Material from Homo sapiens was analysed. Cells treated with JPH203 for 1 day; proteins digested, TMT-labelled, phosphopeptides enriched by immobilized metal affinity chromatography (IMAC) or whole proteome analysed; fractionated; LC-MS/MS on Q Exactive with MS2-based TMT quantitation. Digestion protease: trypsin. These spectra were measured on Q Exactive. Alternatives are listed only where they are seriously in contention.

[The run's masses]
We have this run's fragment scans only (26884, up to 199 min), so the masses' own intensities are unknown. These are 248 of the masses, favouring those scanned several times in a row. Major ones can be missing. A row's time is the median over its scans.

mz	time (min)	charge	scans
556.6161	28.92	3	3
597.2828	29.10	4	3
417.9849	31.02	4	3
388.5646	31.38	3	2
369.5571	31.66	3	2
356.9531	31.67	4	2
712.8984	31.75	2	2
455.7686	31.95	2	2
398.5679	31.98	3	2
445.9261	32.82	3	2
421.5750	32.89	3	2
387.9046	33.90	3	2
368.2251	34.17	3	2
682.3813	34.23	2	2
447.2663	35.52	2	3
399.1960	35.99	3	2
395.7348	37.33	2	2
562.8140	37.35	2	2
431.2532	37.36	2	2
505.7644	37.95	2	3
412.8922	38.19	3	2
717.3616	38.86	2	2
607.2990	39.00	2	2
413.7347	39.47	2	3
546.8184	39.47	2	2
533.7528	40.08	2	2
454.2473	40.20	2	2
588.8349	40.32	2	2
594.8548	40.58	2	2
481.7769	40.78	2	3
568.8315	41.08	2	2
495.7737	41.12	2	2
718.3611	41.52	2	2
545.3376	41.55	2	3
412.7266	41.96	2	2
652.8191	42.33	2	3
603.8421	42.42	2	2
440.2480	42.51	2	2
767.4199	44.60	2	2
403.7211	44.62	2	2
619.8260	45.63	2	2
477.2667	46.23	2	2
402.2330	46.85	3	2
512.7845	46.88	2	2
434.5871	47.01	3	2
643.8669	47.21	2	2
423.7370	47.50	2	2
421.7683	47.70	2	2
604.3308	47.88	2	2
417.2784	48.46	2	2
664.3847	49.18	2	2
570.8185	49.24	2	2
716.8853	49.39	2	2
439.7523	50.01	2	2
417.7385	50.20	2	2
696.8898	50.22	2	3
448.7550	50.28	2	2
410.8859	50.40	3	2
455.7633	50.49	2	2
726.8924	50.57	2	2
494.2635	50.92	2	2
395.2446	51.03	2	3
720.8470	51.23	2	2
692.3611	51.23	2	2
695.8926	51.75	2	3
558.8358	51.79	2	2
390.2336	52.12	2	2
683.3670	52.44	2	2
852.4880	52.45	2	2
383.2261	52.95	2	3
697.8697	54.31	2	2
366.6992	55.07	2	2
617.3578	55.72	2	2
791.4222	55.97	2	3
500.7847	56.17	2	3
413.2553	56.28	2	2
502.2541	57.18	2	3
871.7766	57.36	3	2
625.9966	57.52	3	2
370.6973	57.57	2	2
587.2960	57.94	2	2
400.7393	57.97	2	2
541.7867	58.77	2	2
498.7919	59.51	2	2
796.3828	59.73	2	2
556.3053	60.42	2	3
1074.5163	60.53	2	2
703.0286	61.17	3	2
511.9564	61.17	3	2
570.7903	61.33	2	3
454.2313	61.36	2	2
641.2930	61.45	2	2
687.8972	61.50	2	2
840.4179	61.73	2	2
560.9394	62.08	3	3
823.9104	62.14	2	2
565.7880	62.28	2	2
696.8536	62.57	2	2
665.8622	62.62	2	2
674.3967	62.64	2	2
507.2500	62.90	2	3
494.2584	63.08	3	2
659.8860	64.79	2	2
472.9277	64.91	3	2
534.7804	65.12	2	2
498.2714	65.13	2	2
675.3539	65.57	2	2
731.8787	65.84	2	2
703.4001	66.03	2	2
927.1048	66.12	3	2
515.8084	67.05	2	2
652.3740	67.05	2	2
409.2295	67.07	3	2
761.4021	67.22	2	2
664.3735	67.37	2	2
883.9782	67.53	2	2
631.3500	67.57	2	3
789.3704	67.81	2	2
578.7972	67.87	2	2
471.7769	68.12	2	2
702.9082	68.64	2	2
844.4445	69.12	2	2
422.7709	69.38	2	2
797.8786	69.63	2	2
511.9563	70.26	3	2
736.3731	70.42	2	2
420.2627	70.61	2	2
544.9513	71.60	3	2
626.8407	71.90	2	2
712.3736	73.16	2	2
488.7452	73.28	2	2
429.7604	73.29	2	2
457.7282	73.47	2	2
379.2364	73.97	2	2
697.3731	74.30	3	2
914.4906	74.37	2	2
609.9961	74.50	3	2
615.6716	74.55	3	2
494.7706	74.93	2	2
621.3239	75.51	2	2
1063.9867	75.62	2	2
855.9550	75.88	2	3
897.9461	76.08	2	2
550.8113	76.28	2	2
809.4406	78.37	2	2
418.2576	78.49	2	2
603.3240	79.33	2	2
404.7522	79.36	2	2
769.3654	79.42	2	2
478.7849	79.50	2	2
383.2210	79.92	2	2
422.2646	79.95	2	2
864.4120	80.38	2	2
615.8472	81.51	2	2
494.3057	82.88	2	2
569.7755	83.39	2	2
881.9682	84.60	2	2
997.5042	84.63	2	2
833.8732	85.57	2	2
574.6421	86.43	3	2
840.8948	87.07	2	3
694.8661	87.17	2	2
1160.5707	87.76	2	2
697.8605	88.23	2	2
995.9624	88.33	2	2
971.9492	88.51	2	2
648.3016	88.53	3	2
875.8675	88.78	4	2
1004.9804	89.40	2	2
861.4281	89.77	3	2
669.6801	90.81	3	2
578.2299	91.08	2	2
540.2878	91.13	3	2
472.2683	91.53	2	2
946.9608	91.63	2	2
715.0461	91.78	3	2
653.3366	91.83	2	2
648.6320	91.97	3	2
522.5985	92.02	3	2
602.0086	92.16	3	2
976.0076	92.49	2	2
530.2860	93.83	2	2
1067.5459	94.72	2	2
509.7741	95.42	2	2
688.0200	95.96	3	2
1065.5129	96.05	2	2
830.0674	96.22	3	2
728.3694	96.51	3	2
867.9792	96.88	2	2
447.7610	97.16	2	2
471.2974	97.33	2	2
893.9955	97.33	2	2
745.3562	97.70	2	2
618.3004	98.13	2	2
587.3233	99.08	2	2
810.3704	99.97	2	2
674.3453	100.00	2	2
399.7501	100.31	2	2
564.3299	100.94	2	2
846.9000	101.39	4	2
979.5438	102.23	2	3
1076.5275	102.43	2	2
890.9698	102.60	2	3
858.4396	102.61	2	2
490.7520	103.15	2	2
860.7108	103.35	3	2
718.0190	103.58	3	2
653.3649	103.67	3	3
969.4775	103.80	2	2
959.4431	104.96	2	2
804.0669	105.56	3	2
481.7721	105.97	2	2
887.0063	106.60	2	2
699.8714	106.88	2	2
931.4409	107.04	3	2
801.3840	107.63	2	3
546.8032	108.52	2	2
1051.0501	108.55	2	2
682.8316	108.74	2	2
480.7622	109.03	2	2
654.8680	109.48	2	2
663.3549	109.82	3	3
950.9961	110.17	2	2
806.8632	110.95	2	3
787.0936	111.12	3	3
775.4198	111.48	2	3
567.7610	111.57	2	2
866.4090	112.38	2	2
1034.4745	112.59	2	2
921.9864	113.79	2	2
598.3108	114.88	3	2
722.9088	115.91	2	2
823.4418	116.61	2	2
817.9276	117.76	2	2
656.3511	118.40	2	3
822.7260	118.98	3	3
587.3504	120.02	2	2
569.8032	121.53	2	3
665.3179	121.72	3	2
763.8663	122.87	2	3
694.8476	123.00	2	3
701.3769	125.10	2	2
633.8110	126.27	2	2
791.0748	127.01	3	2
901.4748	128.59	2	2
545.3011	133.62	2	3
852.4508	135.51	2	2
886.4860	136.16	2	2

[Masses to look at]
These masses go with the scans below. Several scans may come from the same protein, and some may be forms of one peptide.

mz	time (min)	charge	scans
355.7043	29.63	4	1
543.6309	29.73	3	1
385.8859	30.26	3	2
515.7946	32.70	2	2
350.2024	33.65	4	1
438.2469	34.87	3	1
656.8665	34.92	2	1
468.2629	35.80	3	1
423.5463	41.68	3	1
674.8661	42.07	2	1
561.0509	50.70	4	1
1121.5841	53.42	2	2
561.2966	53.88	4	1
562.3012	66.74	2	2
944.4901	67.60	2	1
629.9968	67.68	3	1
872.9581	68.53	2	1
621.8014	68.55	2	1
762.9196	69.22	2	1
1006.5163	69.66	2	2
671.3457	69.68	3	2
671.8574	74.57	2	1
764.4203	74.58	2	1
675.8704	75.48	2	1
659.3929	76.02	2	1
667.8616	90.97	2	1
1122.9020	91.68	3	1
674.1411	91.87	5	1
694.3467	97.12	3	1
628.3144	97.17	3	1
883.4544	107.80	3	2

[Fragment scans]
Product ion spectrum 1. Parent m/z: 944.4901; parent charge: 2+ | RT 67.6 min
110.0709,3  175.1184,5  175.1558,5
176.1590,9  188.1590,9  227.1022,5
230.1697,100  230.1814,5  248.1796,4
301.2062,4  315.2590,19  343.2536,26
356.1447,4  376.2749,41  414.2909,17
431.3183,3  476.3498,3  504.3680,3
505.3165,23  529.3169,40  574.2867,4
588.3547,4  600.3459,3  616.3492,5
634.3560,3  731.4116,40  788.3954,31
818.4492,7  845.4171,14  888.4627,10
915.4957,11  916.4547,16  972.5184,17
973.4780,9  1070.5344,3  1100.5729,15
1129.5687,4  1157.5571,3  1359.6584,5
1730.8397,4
Marked peaks: [(376.2749, "y_1 +K(tmt)"), (505.3165, "y_2 +E"), (634.3560, "y_3 +E"), (731.4116, "y_4 +P"), (818.4492, "y_5 +S"), (915.4957, "y_6 +P"), (972.5184, "y_7 +G"), (1100.5729, "y_9 +GA"), (1359.6584, "y_12 +SGD"), (343.2536, "b_1 +(tmt)-L"), (414.2909, "b_2 +A"), (529.3169, "b_3 +D"), (616.3492, "b_4 +S"), (788.3954, "b_6 +GD"), (845.4171, "b_7 +G"), (916.4547, "b_8 +A"), (973.4780, "b_9 +G"), (1070.5344, "b_10 +P"), (1157.5571, "b_11 +S"), (315.2590, "a_1"), (588.3547, "a_4"), (888.4627, "a_8"), (1129.5687, "a_11"), (227.1022, "int. PE"), (356.1447, "int. PEE"), (230.1697, "intact tag")]
Potential peptides:
1) (tmt)-LADSGDGAGPSPEEK(tmt) (firm, 99%)

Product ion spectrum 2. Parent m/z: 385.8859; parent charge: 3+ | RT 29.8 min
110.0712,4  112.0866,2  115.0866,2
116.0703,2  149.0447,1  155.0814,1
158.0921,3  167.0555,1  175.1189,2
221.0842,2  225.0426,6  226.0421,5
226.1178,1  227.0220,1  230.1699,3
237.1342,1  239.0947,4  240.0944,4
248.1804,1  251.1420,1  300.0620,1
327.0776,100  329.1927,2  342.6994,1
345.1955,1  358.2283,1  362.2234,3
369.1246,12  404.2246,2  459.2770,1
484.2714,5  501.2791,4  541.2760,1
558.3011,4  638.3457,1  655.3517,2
Marked peaks: [(175.1189, "y_1 +R"), (404.2246, "y_3 +QT"), (501.2791, "y_4 +P"), (251.1420, "y_4 2+"), (558.3011, "y_5 +G"), (655.3517, "y_6 +P"), (345.1955, "b_1 +(tmt)-N(deam)"), (158.0921, "y_1-NH3"), (541.2760, "y_5-NH3"), (484.2714, "b_2-NH3"), (638.3457, "b_4-NH3"), (112.0866, "imm. R-NH3"), (230.1699, "intact tag")]
Potential peptides:
1) (tmt)-N(deam)RPGPQTR (good, 90%)

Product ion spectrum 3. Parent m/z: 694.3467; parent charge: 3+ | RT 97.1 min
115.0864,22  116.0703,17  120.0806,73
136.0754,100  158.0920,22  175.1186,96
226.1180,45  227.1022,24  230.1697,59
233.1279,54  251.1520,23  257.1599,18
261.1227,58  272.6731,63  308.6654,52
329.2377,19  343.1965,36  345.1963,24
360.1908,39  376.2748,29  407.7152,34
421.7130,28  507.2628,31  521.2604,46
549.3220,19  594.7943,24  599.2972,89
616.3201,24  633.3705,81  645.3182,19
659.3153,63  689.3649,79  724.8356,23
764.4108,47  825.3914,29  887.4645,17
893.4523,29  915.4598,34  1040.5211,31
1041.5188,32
Marked peaks: [(175.1186, "y_1 +R"), (633.3705, "y_5"), (764.4108, "y_6 +M"), (893.4523, "y_7 +E"), (1040.5211, "y_8 +F"), (345.1963, "b_1 +(tmt)-D"), (251.1520, "b_2 2+ +R"), (616.3201, "b_3 +D"), (308.6654, "b_3 2+"), (421.7130, "b_5 2+ +PE"), (1041.5188, "b_7 +AQ"), (521.2604, "b_7 2+"), (594.7943, "b_8 2+ +F"), (659.3153, "b_9 2+ +E"), (724.8356, "b_10 2+ +M"), (158.0920, "y_1-NH3"), (257.1599, "y_2-NH3"), (599.2972, "b_3-NH3"), (825.3914, "b_5-NH3"), (227.1022, "int. PE"), (233.1279, "int. PY-CO"), (261.1227, "int. PY"), (360.1908, "int. PYV"), (120.0806, "imm. F"), (136.0754, "imm. Y"), (230.1697, "intact tag")]
Potential peptides:
1) (tmt)-DRDPEAQFEMPYVVR (firm, 99%)

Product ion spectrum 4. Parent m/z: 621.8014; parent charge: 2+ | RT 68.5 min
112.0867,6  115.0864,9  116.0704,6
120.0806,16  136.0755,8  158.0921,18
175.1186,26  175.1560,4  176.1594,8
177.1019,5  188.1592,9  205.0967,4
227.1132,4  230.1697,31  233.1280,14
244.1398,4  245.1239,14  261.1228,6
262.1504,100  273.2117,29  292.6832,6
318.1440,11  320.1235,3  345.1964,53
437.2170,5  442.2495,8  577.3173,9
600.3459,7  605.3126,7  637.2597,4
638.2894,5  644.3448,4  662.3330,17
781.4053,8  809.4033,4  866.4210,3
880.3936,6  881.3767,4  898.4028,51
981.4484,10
Marked peaks: [(175.1186, "y_1 +R"), (262.1504, "y_2 +S"), (638.2894, "y_6"), (898.4028, "y_8 +PY"), (345.1964, "b_1 +(tmt)-D"), (442.2495, "b_2 +P"), (605.3126, "b_3 +Y"), (662.3330, "b_4 +G"), (809.4033, "b_5 +F"), (866.4210, "b_6 +G"), (981.4484, "b_7 +D"), (158.0921, "y_1-NH3"), (244.1398, "y_2-H2O"), (245.1239, "y_2-NH3"), (880.3936, "y_8-H2O"), (881.3767, "y_8-NH3"), (577.3173, "a_3"), (781.4053, "a_5"), (177.1019, "int. GF-CO"), (205.0967, "int. GF"), (233.1280, "int. PY-CO"), (261.1228, "int. PY"), (318.1440, "int. PYG"), (320.1235, "int. FGD"), (637.2597, "int. PYGFGD"), (112.0867, "imm. R-NH3"), (120.0806, "imm. F"), (136.0755, "imm. Y"), (230.1697, "intact tag")]
Potential peptides:
1) (tmt)-DPYGFGDSR (firm, 99%)

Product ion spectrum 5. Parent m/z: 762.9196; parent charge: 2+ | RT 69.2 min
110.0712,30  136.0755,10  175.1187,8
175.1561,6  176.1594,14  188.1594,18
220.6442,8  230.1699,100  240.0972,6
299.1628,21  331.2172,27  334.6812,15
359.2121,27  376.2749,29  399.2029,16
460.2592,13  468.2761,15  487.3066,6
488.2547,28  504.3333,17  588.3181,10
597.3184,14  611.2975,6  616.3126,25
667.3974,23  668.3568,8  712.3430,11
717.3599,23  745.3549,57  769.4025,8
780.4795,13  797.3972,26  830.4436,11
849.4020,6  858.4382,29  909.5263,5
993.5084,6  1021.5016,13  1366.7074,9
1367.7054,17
Marked peaks: [(376.2749, "y_1 +K(tmt)"), (504.3333, "y_2 +Q"), (667.3974, "y_3 +Y"), (780.4795, "y_4 +L"), (909.5263, "y_5 +E"), (359.2121, "b_1 +(tmt)-E"), (488.2547, "b_2 +E"), (616.3126, "b_3 +Q"), (745.3549, "b_4 +E"), (858.4382, "b_5 +L"), (1021.5016, "b_6 +Y"), (487.3066, "y_2-NH3"), (331.2172, "a_1"), (460.2592, "a_2"), (588.3181, "a_3"), (717.3599, "a_4"), (830.4436, "a_5"), (993.5084, "a_6"), (136.0755, "imm. Y"), (230.1699, "intact tag")]
Potential peptides:
1) (tmt)-EEQELYQK(tmt) (firm, 99%)
Further peaks fit a co-eluting peptide: (tmt)-THEAEIVEGENHTYC(cam)IR [z=3] - y_1 175.1187, b_2 468.2761, b_3 597.3184, y_4 611.2975, b_4 668.3568, y_5 712.3430, b_5 797.3972, y_6 849.4020

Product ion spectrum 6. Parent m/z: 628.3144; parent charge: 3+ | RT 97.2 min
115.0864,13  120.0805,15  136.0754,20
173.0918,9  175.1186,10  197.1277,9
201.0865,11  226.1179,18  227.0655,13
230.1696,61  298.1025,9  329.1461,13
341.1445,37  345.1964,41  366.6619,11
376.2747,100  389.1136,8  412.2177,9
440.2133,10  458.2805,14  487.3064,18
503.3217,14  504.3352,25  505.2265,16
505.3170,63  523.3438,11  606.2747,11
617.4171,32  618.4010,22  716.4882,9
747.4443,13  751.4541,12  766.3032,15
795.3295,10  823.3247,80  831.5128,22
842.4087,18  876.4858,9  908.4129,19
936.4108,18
Marked peaks: [(376.2747, "y_1 +K(tmt)"), (505.3170, "y_2 +E"), (618.4010, "y_3 +L"), (747.4443, "y_4 +E"), (876.4858, "y_5 +E"), (345.1964, "b_1 +(tmt)-N(deam)"), (505.2265, "b_2 +C(cam)"), (606.2747, "b_3 +T"), (766.3032, "b_4 +C(cam)"), (823.3247, "b_5 +G"), (936.4108, "b_6 +L"), (487.3064, "y_2-H2O"), (795.3295, "a_5"), (908.4129, "a_6"), (173.0918, "int. AE-CO"), (201.0865, "int. AE"), (230.1696, "intact tag")]
Potential peptides:
1) (tmt)-N(deam)C(cam)TC(cam)GLAEELEK(tmt) (firm, 99%)

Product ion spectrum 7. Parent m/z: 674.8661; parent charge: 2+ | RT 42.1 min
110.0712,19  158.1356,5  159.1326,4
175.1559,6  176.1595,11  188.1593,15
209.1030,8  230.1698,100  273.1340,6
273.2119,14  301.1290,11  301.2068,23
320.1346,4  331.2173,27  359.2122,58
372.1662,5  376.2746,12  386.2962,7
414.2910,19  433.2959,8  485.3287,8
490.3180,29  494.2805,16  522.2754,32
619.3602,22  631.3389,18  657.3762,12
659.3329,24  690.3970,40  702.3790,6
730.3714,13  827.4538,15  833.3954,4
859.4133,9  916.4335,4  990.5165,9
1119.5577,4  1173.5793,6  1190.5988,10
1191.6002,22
Marked peaks: [(376.2746, "y_1 +K(tmt)"), (433.2959, "y_2 +G"), (490.3180, "y_3 +G"), (619.3602, "y_4 +E"), (690.3970, "y_5 +A"), (827.4538, "y_6 +H"), (990.5165, "y_7 +Y"), (359.2122, "b_1 +(tmt)-E"), (522.2754, "b_2 +Y"), (659.3329, "b_3 +H"), (730.3714, "b_4 +A"), (859.4133, "b_5 +E"), (916.4335, "b_6 +G"), (331.2173, "a_1"), (494.2805, "a_2"), (631.3389, "a_3"), (702.3790, "a_4"), (209.1030, "int. HA"), (273.1340, "int. YH-CO"), (301.1290, "int. YH"), (372.1662, "int. YHA"), (110.0712, "imm. H"), (230.1698, "intact tag")]
Potential peptides:
1) (tmt)-EYHAEGGK(tmt) (firm, 99%)

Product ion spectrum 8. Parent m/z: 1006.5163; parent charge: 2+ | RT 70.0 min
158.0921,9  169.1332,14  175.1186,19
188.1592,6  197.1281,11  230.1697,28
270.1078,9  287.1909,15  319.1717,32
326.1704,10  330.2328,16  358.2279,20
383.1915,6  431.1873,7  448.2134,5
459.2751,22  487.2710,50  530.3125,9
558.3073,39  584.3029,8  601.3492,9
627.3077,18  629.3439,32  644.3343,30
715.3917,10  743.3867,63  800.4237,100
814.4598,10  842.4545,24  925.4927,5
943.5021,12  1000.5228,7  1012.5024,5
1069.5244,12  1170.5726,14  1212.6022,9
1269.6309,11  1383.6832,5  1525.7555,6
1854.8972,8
Marked peaks: [(175.1186, "y_1 +R"), (319.1717, "y_3 +GS"), (448.2134, "y_4 +E"), (644.3343, "y_6 +PV"), (800.4237, "y_8 +GV"), (1012.5024, "y_10 +PD"), (1069.5244, "y_11 +G"), (1170.5726, "y_12 +T"), (1383.6832, "y_14 +NV"), (1525.7555, "y_16 +AA"), (287.1909, "b_1 +(tmt)-G"), (358.2279, "b_2 +A"), (487.2710, "b_3 +E"), (558.3073, "b_4 +A"), (629.3439, "b_5 +A"), (743.3867, "b_6 +N"), (842.4545, "b_7 +V"), (943.5021, "b_8 +T"), (1000.5228, "b_9 +G"), (1212.6022, "b_11 +PD"), (1269.6309, "b_12 +G"), (158.0921, "y_1-NH3"), (431.1873, "y_4-NH3"), (627.3077, "y_6-NH3"), (925.4927, "b_8-H2O"), (330.2328, "a_2"), (459.2751, "a_3"), (530.3125, "a_4"), (601.3492, "a_5"), (715.3917, "a_6"), (814.4598, "a_7"), (169.1332, "int. VP-CO"), (197.1281, "int. VP"), (270.1078, "int. GPD"), (326.1704, "int. PVE"), (383.1915, "int. PVEG"), (230.1697, "intact tag")]
Potential peptides:
1) (tmt)-GAEAANVTGPDGVPVEGSR (firm, 99%)

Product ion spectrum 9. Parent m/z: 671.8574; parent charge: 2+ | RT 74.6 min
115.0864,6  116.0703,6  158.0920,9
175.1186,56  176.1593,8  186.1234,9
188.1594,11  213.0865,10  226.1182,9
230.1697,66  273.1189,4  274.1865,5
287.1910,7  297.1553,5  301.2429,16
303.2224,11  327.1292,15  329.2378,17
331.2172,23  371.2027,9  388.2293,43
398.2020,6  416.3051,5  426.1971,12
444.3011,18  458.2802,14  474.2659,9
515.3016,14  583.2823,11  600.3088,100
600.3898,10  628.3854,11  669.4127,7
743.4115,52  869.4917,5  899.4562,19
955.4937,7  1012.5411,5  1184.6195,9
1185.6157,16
Marked peaks: [(175.1186, "y_1 +R"), (274.1865, "y_2 +V"), (388.2293, "y_3 +N"), (600.3088, "y_5 +PD"), (329.2378, "b_1 +(tmt)-V"), (458.2802, "b_2 +E"), (515.3016, "b_3 +G"), (628.3854, "b_4 +L"), (743.4115, "b_5 +D"), (955.4937, "b_7 +PD"), (158.0920, "y_1-NH3"), (371.2027, "y_3-NH3"), (583.2823, "y_5-NH3"), (301.2429, "a_1"), (600.3898, "a_4"), (213.0865, "int. DP"), (327.1292, "int. PDN"), (426.1971, "int. PDNV"), (230.1697, "intact tag")]
Potential peptides:
1) (tmt)-VEGLDPDNVR (good, 90%)
Further peaks fit a co-eluting peptide: (tmt)-TLPQAEALDR [z=2] - b_2 444.3011, y_4 474.2659, b_4 669.4127, b_6 869.4917, y_8 899.4562, y_9 1012.5411

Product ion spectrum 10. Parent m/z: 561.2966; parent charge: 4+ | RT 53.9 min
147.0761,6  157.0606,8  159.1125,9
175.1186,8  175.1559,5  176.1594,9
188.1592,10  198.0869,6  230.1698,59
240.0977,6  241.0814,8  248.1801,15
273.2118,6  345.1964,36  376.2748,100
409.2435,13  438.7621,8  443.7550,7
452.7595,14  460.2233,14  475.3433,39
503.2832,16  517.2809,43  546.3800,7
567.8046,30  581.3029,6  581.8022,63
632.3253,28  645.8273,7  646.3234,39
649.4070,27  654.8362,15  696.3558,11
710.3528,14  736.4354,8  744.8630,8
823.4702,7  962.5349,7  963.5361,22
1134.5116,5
Marked peaks: [(376.2748, "y_1 +K(tmt)"), (475.3433, "y_2 +V"), (649.4070, "y_4 +SS"), (736.4354, "y_5 +S"), (823.4702, "y_6 +S"), (345.1964, "b_1 +(tmt)-N(deam)"), (460.2233, "b_2 +D"), (409.2435, "b_3 2+ +K(tmt)"), (452.7595, "b_4 2+ +S"), (517.2809, "b_5 2+ +E"), (581.8022, "b_6 2+ +E"), (646.3234, "b_7 2+ +E"), (710.3528, "b_8 2+ +Q"), (443.7550, "b_4-H2O 2+"), (744.8630, "b_9-H2O 2+"), (230.1698, "intact tag")]
Potential peptides:
1) (tmt)-N(deam)DK(tmt)SEEEQSSSSVK(tmt) (firm, 99%)

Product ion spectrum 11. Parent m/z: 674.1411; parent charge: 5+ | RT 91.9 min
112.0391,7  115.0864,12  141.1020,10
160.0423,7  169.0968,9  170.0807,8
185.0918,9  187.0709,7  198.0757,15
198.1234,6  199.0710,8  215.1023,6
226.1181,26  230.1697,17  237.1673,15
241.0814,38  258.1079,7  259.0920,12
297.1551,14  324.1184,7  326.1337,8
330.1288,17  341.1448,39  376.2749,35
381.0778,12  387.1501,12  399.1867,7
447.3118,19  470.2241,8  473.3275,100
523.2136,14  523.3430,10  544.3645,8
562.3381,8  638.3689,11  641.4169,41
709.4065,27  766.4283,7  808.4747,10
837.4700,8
Marked peaks: [(376.2749, "y_1 +K(tmt)"), (473.3275, "y_2 +P"), (237.1673, "y_2 2+"), (544.3645, "y_3 +A"), (641.4169, "y_4 +P"), (259.0920, "b_2 +(ac)-SE"), (330.1288, "b_3 +A"), (387.1501, "b_4 +G"), (241.0814, "b_2-H2O"), (141.1020, "int. AP-CO"), (169.0968, "int. AP"), (187.0709, "int. GE"), (198.1234, "int. PQ-CO"), (226.1181, "int. PQ"), (258.1079, "int. EAG"), (297.1551, "int. PQA"), (341.1448, "int. PQD"), (399.1867, "int. APTE"), (470.2241, "int. PTEAA"), (230.1697, "intact tag")]
Potential peptides:
1) (ac)-SEAGEATTTTTTTLPQAPTEAAAAAPQDPAPK(tmt) (tentative, 60%)

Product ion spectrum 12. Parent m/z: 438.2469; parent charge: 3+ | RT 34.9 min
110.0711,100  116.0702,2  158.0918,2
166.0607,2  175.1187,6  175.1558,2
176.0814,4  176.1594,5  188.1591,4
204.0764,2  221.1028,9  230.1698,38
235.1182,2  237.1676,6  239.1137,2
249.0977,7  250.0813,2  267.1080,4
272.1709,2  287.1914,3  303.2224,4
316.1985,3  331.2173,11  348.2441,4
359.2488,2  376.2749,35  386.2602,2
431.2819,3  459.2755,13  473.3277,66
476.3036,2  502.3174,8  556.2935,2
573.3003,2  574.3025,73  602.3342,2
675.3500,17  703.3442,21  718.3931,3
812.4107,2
Marked peaks: [(376.2749, "y_1 +K(tmt)"), (473.3277, "y_2 +P"), (237.1676, "y_2 2+"), (331.2173, "b_1 +(tmt)-T"), (459.2755, "b_2 +Q"), (574.3025, "b_3 +D"), (703.3442, "b_4 +E"), (359.2488, "y_1-NH3"), (556.2935, "b_3-H2O"), (303.2224, "a_1"), (431.2819, "a_2"), (675.3500, "a_4"), (235.1182, "int. HP"), (239.1137, "int. EH-CO"), (249.0977, "int. EH-H2O"), (267.1080, "int. EH"), (110.0711, "imm. H"), (230.1698, "intact tag")]
Potential peptides:
1) (tmt)-TQDEHPK(tmt) (firm, 99%)

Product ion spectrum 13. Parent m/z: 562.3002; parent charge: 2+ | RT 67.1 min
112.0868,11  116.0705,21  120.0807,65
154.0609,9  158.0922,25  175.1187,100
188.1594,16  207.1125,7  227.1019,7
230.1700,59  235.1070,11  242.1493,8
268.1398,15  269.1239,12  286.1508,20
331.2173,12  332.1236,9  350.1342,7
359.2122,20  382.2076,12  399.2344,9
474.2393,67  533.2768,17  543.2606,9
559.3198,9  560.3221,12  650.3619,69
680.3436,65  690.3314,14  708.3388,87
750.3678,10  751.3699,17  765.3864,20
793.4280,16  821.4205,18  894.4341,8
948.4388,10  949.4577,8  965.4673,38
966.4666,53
Marked peaks: [(175.1187, "y_1 +R"), (650.3619, "y_5"), (765.3864, "y_6 +D"), (359.2122, "b_1 +(tmt)-E"), (474.2393, "b_2 +D"), (708.3388, "b_4 +SF"), (821.4205, "b_5 +L"), (158.0922, "y_1-NH3"), (286.1508, "y_2-NH3"), (399.2344, "y_3-NH3"), (543.2606, "b_3-H2O"), (690.3314, "b_4-H2O"), (331.2173, "a_1"), (533.2768, "a_3"), (680.3436, "a_4"), (793.4280, "a_5"), (207.1125, "int. SF-CO"), (235.1070, "int. SF"), (242.1493, "int. LQ"), (332.1236, "int. DSF-H2O"), (350.1342, "int. DSF"), (112.0868, "imm. R-NH3"), (120.0807, "imm. F"), (230.1700, "intact tag")]
Potential peptides:
1) (tmt)-EDSFLQR (firm, 99%)

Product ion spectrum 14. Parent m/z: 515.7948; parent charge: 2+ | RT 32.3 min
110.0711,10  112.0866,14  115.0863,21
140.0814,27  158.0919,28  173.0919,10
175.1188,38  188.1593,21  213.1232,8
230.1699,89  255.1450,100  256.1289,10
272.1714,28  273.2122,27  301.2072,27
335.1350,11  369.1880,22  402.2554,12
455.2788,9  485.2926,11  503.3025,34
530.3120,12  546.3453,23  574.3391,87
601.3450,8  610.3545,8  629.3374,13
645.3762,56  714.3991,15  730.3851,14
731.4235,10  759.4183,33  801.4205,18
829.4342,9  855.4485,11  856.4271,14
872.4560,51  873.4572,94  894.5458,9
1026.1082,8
Marked peaks: [(175.1188, "y_1 +R"), (272.1714, "y_2 +P"), (629.3374, "y_6"), (730.3851, "y_7 +T"), (301.2072, "b_1 +(tmt)-A"), (402.2554, "b_2 +T"), (503.3025, "b_3 +T"), (574.3391, "b_4 +A"), (645.3762, "b_5 +A"), (759.4183, "b_6 +N"), (158.0919, "y_1-NH3"), (255.1450, "y_2-NH3"), (369.1880, "y_3-NH3"), (485.2926, "b_3-H2O"), (273.2122, "a_1"), (546.3453, "a_4"), (731.4235, "a_6"), (173.0919, "int. TA"), (112.0866, "imm. R-NH3"), (230.1699, "intact tag")]
Potential peptides:
1) (tmt)-ATTAANPR (firm, 99%)

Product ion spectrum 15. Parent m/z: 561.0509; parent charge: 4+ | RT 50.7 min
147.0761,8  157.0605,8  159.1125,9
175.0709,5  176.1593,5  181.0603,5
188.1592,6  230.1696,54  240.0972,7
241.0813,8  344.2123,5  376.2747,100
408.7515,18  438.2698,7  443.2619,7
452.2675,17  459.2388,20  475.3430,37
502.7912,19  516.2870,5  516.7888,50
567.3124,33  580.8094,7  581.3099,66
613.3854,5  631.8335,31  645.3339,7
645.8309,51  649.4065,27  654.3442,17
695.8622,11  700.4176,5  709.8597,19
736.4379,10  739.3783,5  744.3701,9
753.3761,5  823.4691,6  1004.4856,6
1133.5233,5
Compared with scan 10, the neutral mass is about 0.98 Da lighter. Shared peaks include scan 10's y_1, y_2, y_4, y_5 and y_6. Shifted by that mass, divided by the ion's charge: scan 10's b_1 to 344.2123, b_2 to 459.2388, b_3 2+ to 408.7515, b_4 2+ to 452.2675, b_5 2+ to 516.7888.
Marked peaks: [(376.2747, "y_1 +K(tmt)"), (475.3430, "y_2 +V"), (649.4065, "y_4 +SS"), (736.4379, "y_5 +S"), (823.4691, "y_6 +S"), (344.2123, "b_1 +(tmt)-N"), (459.2388, "b_2 +D"), (408.7515, "b_3 2+ +K(tmt)"), (452.2675, "b_4 2+ +S"), (516.7888, "b_5 2+ +E"), (581.3099, "b_6 2+ +E"), (645.8309, "b_7 2+ +E"), (709.8597, "b_8 2+ +Q"), (753.3761, "b_9 2+ +S"), (443.2619, "b_4-H2O 2+"), (744.3701, "b_9-H2O 2+"), (147.0761, "int. SS-CO"), (157.0605, "int. SS-H2O"), (175.0709, "int. SS"), (230.1696, "intact tag")]
Potential peptides:
1) (tmt)-NDK(tmt)SEEEQSSSSVK(tmt) (firm, 99%)

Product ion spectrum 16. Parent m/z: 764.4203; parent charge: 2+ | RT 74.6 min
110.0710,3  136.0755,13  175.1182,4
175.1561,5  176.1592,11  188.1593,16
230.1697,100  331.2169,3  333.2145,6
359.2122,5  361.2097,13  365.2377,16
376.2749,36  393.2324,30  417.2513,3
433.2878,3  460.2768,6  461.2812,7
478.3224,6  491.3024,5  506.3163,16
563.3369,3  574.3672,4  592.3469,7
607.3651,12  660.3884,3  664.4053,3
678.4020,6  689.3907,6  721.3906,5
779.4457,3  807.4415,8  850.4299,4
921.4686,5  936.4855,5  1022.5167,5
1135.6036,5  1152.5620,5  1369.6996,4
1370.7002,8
Marked peaks: [(376.2749, "y_1 +K(tmt)"), (491.3024, "y_2 +D"), (592.3469, "y_3 +T"), (721.3906, "y_4 +E"), (850.4299, "y_5 +E"), (921.4686, "y_6 +A"), (1022.5167, "y_7 +T"), (1135.6036, "y_8 +L"), (393.2324, "b_1 +(tmt)-Y"), (506.3163, "b_2 +L"), (607.3651, "b_3 +T"), (678.4020, "b_4 +A"), (807.4415, "b_5 +E"), (936.4855, "b_6 +E"), (1152.5620, "b_8 +TD"), (660.3884, "b_4-H2O"), (365.2377, "a_1"), (478.3224, "a_2"), (779.4457, "a_5"), (136.0755, "imm. Y"), (230.1697, "intact tag")]
Potential peptides:
1) (tmt)-YLTAEETDK(tmt) (firm, 99%)

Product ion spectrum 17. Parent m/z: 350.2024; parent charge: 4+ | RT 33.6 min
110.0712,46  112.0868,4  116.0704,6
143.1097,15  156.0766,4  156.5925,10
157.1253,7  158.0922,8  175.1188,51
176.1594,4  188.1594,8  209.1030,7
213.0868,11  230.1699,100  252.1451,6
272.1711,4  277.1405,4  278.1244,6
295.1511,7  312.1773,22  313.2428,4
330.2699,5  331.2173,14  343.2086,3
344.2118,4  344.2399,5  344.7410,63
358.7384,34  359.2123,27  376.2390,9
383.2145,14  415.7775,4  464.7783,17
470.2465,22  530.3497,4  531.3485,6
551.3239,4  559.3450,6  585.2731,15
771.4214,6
Marked peaks: [(175.1188, "y_1 +R"), (312.1773, "y_2 +H"), (156.5925, "y_2 2+"), (383.2145, "y_3 +A"), (470.2465, "y_4 +S"), (585.2731, "y_5 +N(deam)"), (359.2123, "b_1 +(tmt)-E"), (358.7384, "b_2 2+ +K(tmt)"), (464.7783, "b_4 2+ +PN(deam)"), (158.0922, "y_1-NH3"), (295.1511, "y_2-NH3"), (331.2173, "a_1"), (209.1030, "int. AH"), (213.0868, "int. PN(deam)"), (110.0712, "imm. H"), (112.0868, "imm. R-NH3"), (230.1699, "intact tag")]
Potential peptides:
1) (tmt)-EK(tmt)PN(deam)SAHR (firm, 98%)

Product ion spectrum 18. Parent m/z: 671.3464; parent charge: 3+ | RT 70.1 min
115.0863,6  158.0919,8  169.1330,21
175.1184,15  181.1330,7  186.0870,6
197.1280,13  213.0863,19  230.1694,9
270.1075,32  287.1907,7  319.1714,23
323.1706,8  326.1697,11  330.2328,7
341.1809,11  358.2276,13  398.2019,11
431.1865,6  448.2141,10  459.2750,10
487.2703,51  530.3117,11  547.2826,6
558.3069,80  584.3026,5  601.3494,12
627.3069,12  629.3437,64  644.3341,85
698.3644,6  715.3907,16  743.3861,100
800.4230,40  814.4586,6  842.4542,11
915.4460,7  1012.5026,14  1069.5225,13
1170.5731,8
The same neutral mass as scan 8, at another charge and at about the same time. The peaks in common include that scan's y_1, y_3, y_4, y_6, y_8, y_10, y_11 and y_12.
Marked peaks: [(175.1184, "y_1 +R"), (319.1714, "y_3 +GS"), (448.2141, "y_4 +E"), (547.2826, "y_5 +V"), (644.3341, "y_6 +P"), (800.4230, "y_8 +GV"), (915.4460, "y_9 +D"), (1012.5026, "y_10 +P"), (1069.5225, "y_11 +G"), (1170.5731, "y_12 +T"), (287.1907, "b_1 +(tmt)-G"), (358.2276, "b_2 +A"), (487.2703, "b_3 +E"), (558.3069, "b_4 +A"), (629.3437, "b_5 +A"), (743.3861, "b_6 +N"), (842.4542, "b_7 +V"), (158.0919, "y_1-NH3"), (431.1865, "y_4-NH3"), (627.3069, "y_6-NH3"), (330.2328, "a_2"), (459.2750, "a_3"), (530.3117, "a_4"), (601.3494, "a_5"), (715.3907, "a_6"), (814.4586, "a_7"), (169.1330, "int. VP-CO"), (186.0870, "int. AN"), (197.1280, "int. VP"), (213.0863, "int. PD"), (270.1075, "int. GPD"), (326.1697, "int. PVE"), (230.1694, "intact tag")]
Potential peptides:
1) (tmt)-GAEAANVTGPDGVPVEGSR (firm, 99%)

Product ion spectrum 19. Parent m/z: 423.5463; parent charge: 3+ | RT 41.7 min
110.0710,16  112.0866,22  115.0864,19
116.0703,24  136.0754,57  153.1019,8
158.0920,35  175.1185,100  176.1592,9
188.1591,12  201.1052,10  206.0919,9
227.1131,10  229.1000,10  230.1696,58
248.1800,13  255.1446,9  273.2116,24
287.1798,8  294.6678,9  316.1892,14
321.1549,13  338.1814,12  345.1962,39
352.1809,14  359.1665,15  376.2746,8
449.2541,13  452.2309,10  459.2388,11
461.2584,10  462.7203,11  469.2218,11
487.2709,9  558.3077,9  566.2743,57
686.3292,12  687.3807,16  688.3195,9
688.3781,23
Marked peaks: [(175.1185, "y_1 +R"), (338.1814, "y_2 +Y"), (469.2218, "y_3 +M"), (566.2743, "y_4 +P"), (462.7203, "y_7 2+ +SRD"), (345.1962, "b_1 +(tmt)-D"), (294.6678, "b_3 2+ +SR"), (352.1809, "b_4 2+ +D"), (158.0920, "y_1-NH3"), (321.1549, "y_2-NH3"), (686.3292, "b_4-NH3"), (201.1052, "int. PM-CO"), (229.1000, "int. PM"), (359.1665, "int. SRD"), (112.0866, "imm. R-NH3"), (136.0754, "imm. Y"), (230.1696, "intact tag")]
Potential peptides:
1) (tmt)-DSRDPMYR (firm, 99%)

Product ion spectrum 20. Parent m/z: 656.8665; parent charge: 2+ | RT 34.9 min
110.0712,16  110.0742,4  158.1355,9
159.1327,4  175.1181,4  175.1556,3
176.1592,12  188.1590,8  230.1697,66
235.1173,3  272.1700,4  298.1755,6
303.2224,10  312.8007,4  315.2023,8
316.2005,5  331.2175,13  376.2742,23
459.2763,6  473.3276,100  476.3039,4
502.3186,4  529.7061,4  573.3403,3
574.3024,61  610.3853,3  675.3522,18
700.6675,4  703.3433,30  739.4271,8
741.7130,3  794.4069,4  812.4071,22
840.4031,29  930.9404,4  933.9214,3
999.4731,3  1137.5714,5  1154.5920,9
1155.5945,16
Same neutral mass as scan 12, in a different charge state and at about the same time. Shared peaks include scan 12's b_1, b_2, b_3, b_4, y_1 and y_2.
Marked peaks: [(376.2742, "y_1 +K(tmt)"), (473.3276, "y_2 +P"), (610.3853, "y_3 +H"), (739.4271, "y_4 +E"), (331.2175, "b_1 +(tmt)-T"), (459.2763, "b_2 +Q"), (574.3024, "b_3 +D"), (703.3433, "b_4 +E"), (840.4031, "b_5 +H"), (303.2224, "a_1"), (675.3522, "a_4"), (812.4071, "a_5"), (235.1173, "int. HP"), (110.0712, "imm. H"), (230.1697, "intact tag")]
Potential peptides:
1) (tmt)-TQDEHPK(tmt) (firm, 99%)

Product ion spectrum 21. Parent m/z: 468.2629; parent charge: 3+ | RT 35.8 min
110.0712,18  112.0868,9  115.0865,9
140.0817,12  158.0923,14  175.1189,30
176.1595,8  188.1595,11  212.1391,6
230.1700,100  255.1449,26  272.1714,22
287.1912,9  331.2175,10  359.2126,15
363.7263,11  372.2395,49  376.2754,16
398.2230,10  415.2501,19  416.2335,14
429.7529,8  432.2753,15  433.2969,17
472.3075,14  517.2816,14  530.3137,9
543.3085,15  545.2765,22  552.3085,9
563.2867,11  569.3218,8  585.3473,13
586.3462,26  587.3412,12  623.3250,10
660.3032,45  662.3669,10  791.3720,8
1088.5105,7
Marked peaks: [(175.1189, "y_1 +R"), (272.1714, "y_2 +P"), (372.2395, "y_4 2+ +NK(tmt)"), (429.7529, "y_5 2+ +N(deam)"), (359.2126, "b_1 +(tmt)-E"), (416.2335, "b_2 +G"), (545.2765, "b_3 +E"), (660.3032, "b_4 +N(deam)"), (158.0923, "y_1-NH3"), (255.1449, "y_2-NH3"), (363.7263, "y_4-NH3 2+"), (398.2230, "b_2-H2O"), (331.2175, "a_1"), (517.2816, "a_3"), (472.3075, "int. NK(tmt)"), (112.0868, "imm. R-NH3"), (230.1700, "intact tag")]
Potential peptides:
1) (tmt)-EGEN(deam)NK(tmt)PR (firm, 99%)

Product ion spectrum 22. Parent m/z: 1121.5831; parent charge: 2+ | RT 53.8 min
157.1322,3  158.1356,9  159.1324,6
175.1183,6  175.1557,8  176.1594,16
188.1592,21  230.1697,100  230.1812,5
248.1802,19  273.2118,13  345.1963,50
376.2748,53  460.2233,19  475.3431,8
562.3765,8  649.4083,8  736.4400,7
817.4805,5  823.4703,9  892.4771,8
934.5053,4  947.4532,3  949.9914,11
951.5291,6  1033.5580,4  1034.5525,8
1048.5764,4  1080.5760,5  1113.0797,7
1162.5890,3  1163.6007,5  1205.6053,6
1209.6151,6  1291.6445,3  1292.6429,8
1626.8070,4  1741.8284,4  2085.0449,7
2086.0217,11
The same neutral mass as scan 10, in a different charge state and at about the same time. The peaks in common include scan 10's b_1, b_2, y_1, y_2, y_4, y_5 and y_6.
Marked peaks: [(376.2748, "y_1 +K(tmt)"), (475.3431, "y_2 +V"), (562.3765, "y_3 +S"), (649.4083, "y_4 +S"), (736.4400, "y_5 +S"), (823.4703, "y_6 +S"), (951.5291, "y_7 +Q"), (1080.5760, "y_8 +E"), (1209.6151, "y_9 +E"), (345.1963, "b_1 +(tmt)-N(deam)"), (460.2233, "b_2 +D"), (817.4805, "b_3 +K(tmt)"), (1033.5580, "b_5 +SE"), (1162.5890, "b_6 +E"), (1291.6445, "b_7 +E"), (934.5053, "y_7-NH3"), (1113.0797, "parent-NH3 2+"), (230.1697, "intact tag")]
Potential peptides:
1) (tmt)-N(deam)DK(tmt)SEEEQSSSSVK(tmt) (firm, 99%)

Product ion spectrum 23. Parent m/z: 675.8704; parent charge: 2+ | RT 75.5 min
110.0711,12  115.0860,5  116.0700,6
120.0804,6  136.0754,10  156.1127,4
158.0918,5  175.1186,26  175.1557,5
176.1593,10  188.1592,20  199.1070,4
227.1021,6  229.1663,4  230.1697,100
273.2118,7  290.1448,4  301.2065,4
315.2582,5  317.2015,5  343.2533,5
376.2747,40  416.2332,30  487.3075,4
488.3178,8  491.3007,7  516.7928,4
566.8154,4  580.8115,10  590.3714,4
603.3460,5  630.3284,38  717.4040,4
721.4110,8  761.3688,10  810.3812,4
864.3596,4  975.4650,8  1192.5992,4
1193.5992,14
Marked peaks: [(376.2747, "y_1 +K(tmt)"), (491.3007, "y_2 +D"), (590.3714, "y_3 +V"), (721.4110, "y_4 +M"), (301.2065, "b_1 +(tmt)-A"), (416.2332, "b_2 +D"), (630.3284, "b_4 +VD"), (761.3688, "b_5 +M"), (975.4650, "b_7 +VD"), (273.2118, "a_1"), (487.3075, "a_3"), (230.1697, "intact tag")]
Potential peptides:
1) (tmt)-ADVDMVDK(tmt) (firm, 99%)

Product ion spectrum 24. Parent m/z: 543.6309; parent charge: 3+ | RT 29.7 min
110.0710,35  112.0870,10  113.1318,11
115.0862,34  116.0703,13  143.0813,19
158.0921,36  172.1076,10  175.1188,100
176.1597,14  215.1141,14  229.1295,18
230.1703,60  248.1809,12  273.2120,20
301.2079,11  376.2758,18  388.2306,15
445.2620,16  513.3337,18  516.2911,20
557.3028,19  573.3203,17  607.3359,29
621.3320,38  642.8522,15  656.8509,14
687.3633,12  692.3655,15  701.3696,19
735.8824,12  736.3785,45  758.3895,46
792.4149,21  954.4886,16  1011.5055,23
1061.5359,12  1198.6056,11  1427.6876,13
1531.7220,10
Marked peaks: [(175.1188, "y_1 +R"), (388.2306, "y_4 +AAA"), (516.2911, "y_5 +Q"), (701.3696, "y_8 +GGA"), (758.3895, "y_9 +G"), (301.2079, "b_1 +(tmt)-A"), (445.2620, "b_3 +GS"), (573.3203, "b_4 +Q"), (687.3633, "b_6 +GG"), (557.3028, "b_11 2+"), (621.3320, "b_12 2+ +Q"), (656.8509, "b_13 2+ +A"), (692.3655, "b_14 2+ +A"), (158.0921, "y_1-NH3"), (229.1295, "y_2-NH3"), (273.2120, "a_1"), (115.0862, "int. AA-CO"), (143.0813, "int. AA"), (112.0870, "imm. R-NH3"), (230.1703, "intact tag")]
Potential peptides:
1) (tmt)-AGSQGGR(me2)GGGAQAAAR (good, 90%)

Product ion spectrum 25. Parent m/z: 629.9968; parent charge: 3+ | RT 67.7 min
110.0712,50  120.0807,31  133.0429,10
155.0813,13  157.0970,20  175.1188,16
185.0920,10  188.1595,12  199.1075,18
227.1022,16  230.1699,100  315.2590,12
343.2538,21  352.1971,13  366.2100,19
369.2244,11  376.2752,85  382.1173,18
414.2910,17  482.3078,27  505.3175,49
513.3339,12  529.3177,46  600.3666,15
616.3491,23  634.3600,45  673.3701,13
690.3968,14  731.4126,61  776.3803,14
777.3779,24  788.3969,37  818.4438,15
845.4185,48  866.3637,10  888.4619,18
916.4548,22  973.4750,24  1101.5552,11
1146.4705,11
Same neutral mass as scan 1, in a different charge state and at about the same time. Recurring here: scan 1's b_7, b_8, b_9, y_1, y_2, y_3, y_4 and y_5.
Marked peaks: [(376.2752, "y_1 +K(tmt)"), (505.3175, "y_2 +E"), (634.3600, "y_3 +E"), (731.4126, "y_4 +P"), (366.2100, "y_4 2+"), (818.4438, "y_5 +S"), (343.2538, "b_1 +(tmt)-L"), (414.2910, "b_2 +A"), (529.3177, "b_3 +D"), (616.3491, "b_4 +S"), (673.3701, "b_5 +G"), (788.3969, "b_6 +D"), (845.4185, "b_7 +G"), (916.4548, "b_8 +A"), (973.4750, "b_9 +G"), (315.2590, "a_1"), (888.4619, "a_8"), (155.0813, "int. GP"), (157.0970, "int. PS-CO"), (185.0920, "int. PS"), (199.1075, "int. PE-CO"), (227.1022, "int. PE"), (230.1699, "intact tag")]
Potential peptides:
1) (tmt)-LADSGDGAGPSPEEK(tmt) (firm, 99%)

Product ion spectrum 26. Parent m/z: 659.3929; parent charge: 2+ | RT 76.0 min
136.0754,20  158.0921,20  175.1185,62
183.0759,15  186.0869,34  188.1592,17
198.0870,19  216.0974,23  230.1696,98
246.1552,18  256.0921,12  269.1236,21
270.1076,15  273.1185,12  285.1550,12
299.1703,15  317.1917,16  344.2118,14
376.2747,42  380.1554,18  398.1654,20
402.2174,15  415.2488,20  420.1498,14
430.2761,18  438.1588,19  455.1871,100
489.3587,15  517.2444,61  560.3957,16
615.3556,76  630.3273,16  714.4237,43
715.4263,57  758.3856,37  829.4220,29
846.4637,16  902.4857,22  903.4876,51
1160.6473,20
Marked peaks: [(376.2747, "y_1 +K(tmt)"), (489.3587, "y_2 +I"), (560.3957, "y_3 +A"), (402.2174, "b_2 +(tmt)-GD"), (517.2444, "b_3 +D"), (630.3273, "b_4 +L"), (758.3856, "b_5 +Q"), (829.4220, "b_6 +A"), (230.1696, "intact tag")]
Potential peptides:
1) (tmt)-GDDLQAIK(tmt) (firm, 99%)

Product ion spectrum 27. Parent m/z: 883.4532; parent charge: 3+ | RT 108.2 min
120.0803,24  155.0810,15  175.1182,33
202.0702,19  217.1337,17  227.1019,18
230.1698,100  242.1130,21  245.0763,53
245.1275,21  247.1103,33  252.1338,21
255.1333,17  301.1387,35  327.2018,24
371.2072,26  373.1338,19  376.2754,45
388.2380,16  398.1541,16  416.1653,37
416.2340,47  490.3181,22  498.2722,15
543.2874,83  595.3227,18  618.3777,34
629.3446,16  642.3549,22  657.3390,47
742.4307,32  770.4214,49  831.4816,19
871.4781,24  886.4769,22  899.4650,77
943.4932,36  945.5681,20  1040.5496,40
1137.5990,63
Marked peaks: [(175.1182, "y_1 +R"), (543.2874, "y_5"), (642.3549, "y_6 +V"), (886.4769, "y_8 +PF"), (943.4932, "y_9 +G"), (1040.5496, "y_10 +P"), (1137.5990, "y_11 +P"), (416.2340, "b_2 +(tmt)-GE"), (657.3390, "b_5 +PSG"), (770.4214, "b_6 +I"), (899.4650, "b_7 +E"), (388.2380, "a_2"), (629.3446, "a_5"), (742.4307, "a_6"), (155.0810, "int. PG"), (217.1337, "int. PF-CO"), (227.1019, "int. EP"), (242.1130, "int. PSG"), (245.1275, "int. PF"), (252.1338, "int. PPG"), (498.2722, "int. PGPFV"), (595.3227, "int. PPGPFV"), (120.0803, "imm. F"), (230.1698, "intact tag")]
Potential peptides:
1) (tmt)-GEPSGIEPSGLEEPPGPFVPEAAR (good, 90%)

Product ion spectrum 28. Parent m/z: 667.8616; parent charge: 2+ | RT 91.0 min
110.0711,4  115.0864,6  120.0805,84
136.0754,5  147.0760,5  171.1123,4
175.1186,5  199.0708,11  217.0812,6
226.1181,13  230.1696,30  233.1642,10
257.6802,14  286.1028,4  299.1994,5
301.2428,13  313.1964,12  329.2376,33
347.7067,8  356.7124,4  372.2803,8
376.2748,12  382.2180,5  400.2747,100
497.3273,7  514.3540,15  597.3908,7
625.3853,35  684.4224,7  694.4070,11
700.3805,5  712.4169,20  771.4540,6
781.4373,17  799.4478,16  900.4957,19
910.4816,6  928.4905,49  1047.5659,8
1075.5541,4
Marked peaks: [(147.0760, "y_2 +GA"), (329.2376, "b_1 +(tmt)-V"), (400.2747, "b_2 +A"), (497.3273, "b_3 +P"), (625.3853, "b_4 +Q"), (712.4169, "b_5 +S"), (799.4478, "b_6 +S"), (928.4905, "b_7 +E"), (1075.5541, "b_8 +F"), (694.4070, "b_5-H2O"), (781.4373, "b_6-H2O"), (910.4816, "b_7-H2O"), (301.2428, "a_1"), (372.2803, "a_2"), (597.3908, "a_4"), (684.4224, "a_5"), (771.4540, "a_6"), (900.4957, "a_7"), (1047.5659, "a_8"), (171.1123, "int. IG"), (199.0708, "int. SE-H2O"), (217.0812, "int. SE"), (226.1181, "int. PQ"), (120.0805, "imm. F"), (230.1696, "intact tag")]
Potential peptides:
1) (tmt)-VAPQSSEFIGA (firm, 99%)

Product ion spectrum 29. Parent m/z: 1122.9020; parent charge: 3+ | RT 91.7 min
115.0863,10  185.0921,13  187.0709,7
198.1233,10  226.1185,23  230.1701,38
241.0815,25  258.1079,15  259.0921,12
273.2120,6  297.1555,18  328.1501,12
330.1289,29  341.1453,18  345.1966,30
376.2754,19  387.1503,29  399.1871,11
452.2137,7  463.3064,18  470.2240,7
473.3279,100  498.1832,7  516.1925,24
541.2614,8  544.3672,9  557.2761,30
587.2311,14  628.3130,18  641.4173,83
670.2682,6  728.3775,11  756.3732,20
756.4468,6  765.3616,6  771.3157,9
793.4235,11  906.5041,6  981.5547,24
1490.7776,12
Marked peaks: [(376.2754, "y_1 +K(tmt)"), (473.3279, "y_2 +P"), (544.3672, "y_3 +A"), (641.4173, "y_4 +P"), (756.4468, "y_5 +D"), (981.5547, "y_7 +PQ"), (1490.7776, "y_28 2+"), (259.0921, "b_2 +(ac)-SE"), (330.1289, "b_3 +A"), (387.1503, "b_4 +G"), (516.1925, "b_5 +E"), (587.2311, "b_6 +A"), (241.0815, "b_2-H2O"), (498.1832, "b_5-H2O"), (670.2682, "b_7-H2O"), (771.3157, "b_8-H2O"), (187.0709, "int. GE"), (198.1233, "int. PQ-CO"), (226.1185, "int. PQ"), (258.1079, "int. EAG"), (297.1555, "int. PQA"), (328.1501, "int. PTE"), (341.1453, "int. PQD"), (399.1871, "int. APTE"), (470.2240, "int. PTEAA"), (541.2614, "int. PTEAAA"), (230.1701, "intact tag")]
Potential peptides:
1) (ac)-SEAGEATTTTTTTLPQAPTEAAAAAPQDPAPK(tmt) (good, 90%)

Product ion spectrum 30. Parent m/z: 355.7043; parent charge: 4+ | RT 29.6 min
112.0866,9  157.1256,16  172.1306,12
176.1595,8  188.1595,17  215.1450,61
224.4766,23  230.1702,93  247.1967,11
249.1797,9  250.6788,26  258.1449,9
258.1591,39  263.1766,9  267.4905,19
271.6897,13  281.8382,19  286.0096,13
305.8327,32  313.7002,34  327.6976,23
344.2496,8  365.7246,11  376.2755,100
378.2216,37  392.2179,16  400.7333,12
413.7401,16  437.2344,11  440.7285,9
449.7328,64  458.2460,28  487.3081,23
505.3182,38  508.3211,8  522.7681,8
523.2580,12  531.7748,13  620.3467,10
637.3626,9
Marked peaks: [(376.2755, "y_1 +K(tmt)"), (505.3182, "y_2 +E"), (620.3467, "y_3 +D"), (271.6897, "b_2 2+ +(tmt)-RR"), (224.4766, "b_3 3+ +E"), (400.7333, "b_4 2+ +E"), (267.4905, "b_4 3+"), (458.2460, "b_5 2+ +D"), (305.8327, "b_5 3+"), (522.7681, "b_6 2+ +E"), (487.3081, "y_2-H2O"), (263.1766, "b_2-NH3 2+"), (327.6976, "b_3-NH3 2+"), (392.2179, "b_4-NH3 2+"), (449.7328, "b_5-NH3 2+"), (112.0866, "imm. R-NH3"), (230.1702, "intact tag")]
Potential peptides:
1) (tmt)-RREEDEK(tmt) (firm, 98%)

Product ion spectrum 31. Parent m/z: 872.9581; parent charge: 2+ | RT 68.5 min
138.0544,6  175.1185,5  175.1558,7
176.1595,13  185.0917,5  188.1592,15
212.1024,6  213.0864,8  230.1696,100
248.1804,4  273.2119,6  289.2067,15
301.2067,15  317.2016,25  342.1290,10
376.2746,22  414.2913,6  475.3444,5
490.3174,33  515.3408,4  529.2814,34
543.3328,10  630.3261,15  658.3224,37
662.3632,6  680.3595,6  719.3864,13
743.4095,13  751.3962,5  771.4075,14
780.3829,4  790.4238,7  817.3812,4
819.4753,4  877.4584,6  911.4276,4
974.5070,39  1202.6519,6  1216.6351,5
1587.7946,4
Marked peaks: [(376.2746, "y_1 +K(tmt)"), (490.3174, "y_3 +GG"), (662.3632, "y_5 +GD"), (719.3864, "y_6 +G"), (790.4238, "y_7 +A"), (877.4584, "y_8 +S"), (974.5070, "y_9 +P"), (1216.6351, "y_11 +EL"), (317.2016, "b_1 +(tmt)-S"), (529.2814, "b_3 +PD"), (658.3224, "b_4 +E"), (771.4075, "b_5 +L"), (289.2067, "a_1"), (630.3261, "a_4"), (743.4095, "a_5"), (185.0917, "int. PS"), (213.0864, "int. PD"), (342.1290, "int. PDE"), (230.1696, "intact tag")]
Potential peptides:
1) (tmt)-SPDELPSAGGDGGK(tmt) (firm, 99%)

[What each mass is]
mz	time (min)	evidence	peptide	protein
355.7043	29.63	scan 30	(tmt)-RREEDEK(tmt)	MYO6
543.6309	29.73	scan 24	(tmt)-AGSQGGR(me2)GGGAQAAAR	ALYREF
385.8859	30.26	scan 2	(tmt)-N(deam)RPGPQTR	PRMT5
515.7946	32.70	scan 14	(tmt)-ATTAANPR	LGMN
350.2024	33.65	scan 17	(tmt)-EK(tmt)PN(deam)SAHR	DIAPH1
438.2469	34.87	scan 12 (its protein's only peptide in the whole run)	(tmt)-TQDEHPK(tmt)	ASH2L (rests on one peptide)
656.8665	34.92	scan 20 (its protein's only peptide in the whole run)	(tmt)-TQDEHPK(tmt)	ASH2L (rests on one peptide)
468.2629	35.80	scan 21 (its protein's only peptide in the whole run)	(tmt)-EGEN(deam)NK(tmt)PR	CBX5 (rests on one peptide)
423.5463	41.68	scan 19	(tmt)-DSRDPMYR	NCOA5
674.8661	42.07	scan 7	(tmt)-EYHAEGGK(tmt)	EGFR
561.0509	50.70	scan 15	(tmt)-NDK(tmt)SEEEQSSSSVK(tmt)	HNRNPC
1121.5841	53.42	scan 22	(tmt)-N(deam)DK(tmt)SEEEQSSSSVK(tmt)	HNRNPC
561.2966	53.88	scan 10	(tmt)-N(deam)DK(tmt)SEEEQSSSSVK(tmt)	HNRNPC
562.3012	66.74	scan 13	(tmt)-EDSFLQR	EGFR
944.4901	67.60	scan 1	(tmt)-LADSGDGAGPSPEEK(tmt)	GPKOW
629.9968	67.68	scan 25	(tmt)-LADSGDGAGPSPEEK(tmt)	GPKOW
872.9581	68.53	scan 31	(tmt)-SPDELPSAGGDGGK(tmt)	DIAPH1
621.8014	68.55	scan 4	(tmt)-DPYGFGDSR	NCOA5
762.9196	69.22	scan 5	(tmt)-EEQELYQK(tmt)	MYO6
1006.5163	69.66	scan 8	(tmt)-GAEAANVTGPDGVPVEGSR	YBX3
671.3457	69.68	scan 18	(tmt)-GAEAANVTGPDGVPVEGSR	YBX3
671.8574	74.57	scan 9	(tmt)-VEGLDPDNVR	GPKOW
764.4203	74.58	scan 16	(tmt)-YLTAEETDK(tmt)	NCOA5
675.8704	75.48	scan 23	(tmt)-ADVDMVDK(tmt)	ANKFY1
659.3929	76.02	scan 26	(tmt)-GDDLQAIK(tmt)	HNRNPC (or a close relative)
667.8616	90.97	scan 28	(tmt)-VAPQSSEFIGA	EGFR
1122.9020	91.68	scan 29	(ac)-SEAGEATTTTTTTLPQAPTEAAAAAPQDPAPK(tmt)	YBX3
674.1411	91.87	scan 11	(ac)-SEAGEATTTTTTTLPQAPTEAAAAAPQDPAPK(tmt) (uncertain)	YBX3, if the peptide is right
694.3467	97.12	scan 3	(tmt)-DRDPEAQFEMPYVVR	PRMT5
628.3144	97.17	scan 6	(tmt)-N(deam)C(cam)TC(cam)GLAEELEK(tmt)	CIAPIN1
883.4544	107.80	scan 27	(tmt)-GEPSGIEPSGLEEPPGPFVPEAAR	AJUBA

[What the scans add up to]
- Scans 1, 9 and 25: 2 peptides of G-patch domain and KOW motifs-containing protein (GPKOW, Q92917). These scans cover residues 32-46 and 261-270 of its 476 residues.
- Scans 2 and 3: 2 peptides of Protein arginine N-methyltransferase 5 (PRMT5, O14744). These scans cover residues 61-68 and 491-505 of its 637 residues.
- Scans 4, 16 and 19: 3 peptides of Nuclear receptor coactivator 5 (NCOA5, Q9HCD5). These scans cover residues 14-22, 115-122 and 354-362 of its 579 residues.
- Scans 5 and 30: 2 peptides of Unconventional myosin-VI (MYO6, Q9UM54). These scans cover residues 491-498 and 939-945 of its 1294 residues.
- Scans 7, 13 and 28: 3 peptides of Epidermal growth factor receptor (EGFR, P00533). These scans cover residues 868-875, 1062-1068 and 1200-1210 of its 1210 residues.
- Scans 8, 18 and 29: 2 peptides of Y-box-binding protein 3 (YBX3, P16989). These scans cover residues 2-33 and 151-169 of its 372 residues. Scan 11 may belong here too.
- Scans 10, 15, 22 and 26: 2 peptides of Heterogeneous nuclear ribonucleoproteins C1/C2 (HNRNPC, P07910). These scans cover residues 190-197 and 230-243 of its 306 residues. 1 of the peptides could also come from a close relative.
- Scans 17 and 31: 2 peptides of Protein diaphanous homolog 1 (DIAPH1, O60610). These scans cover residues 22-35 and 62-69 of its 1272 residues.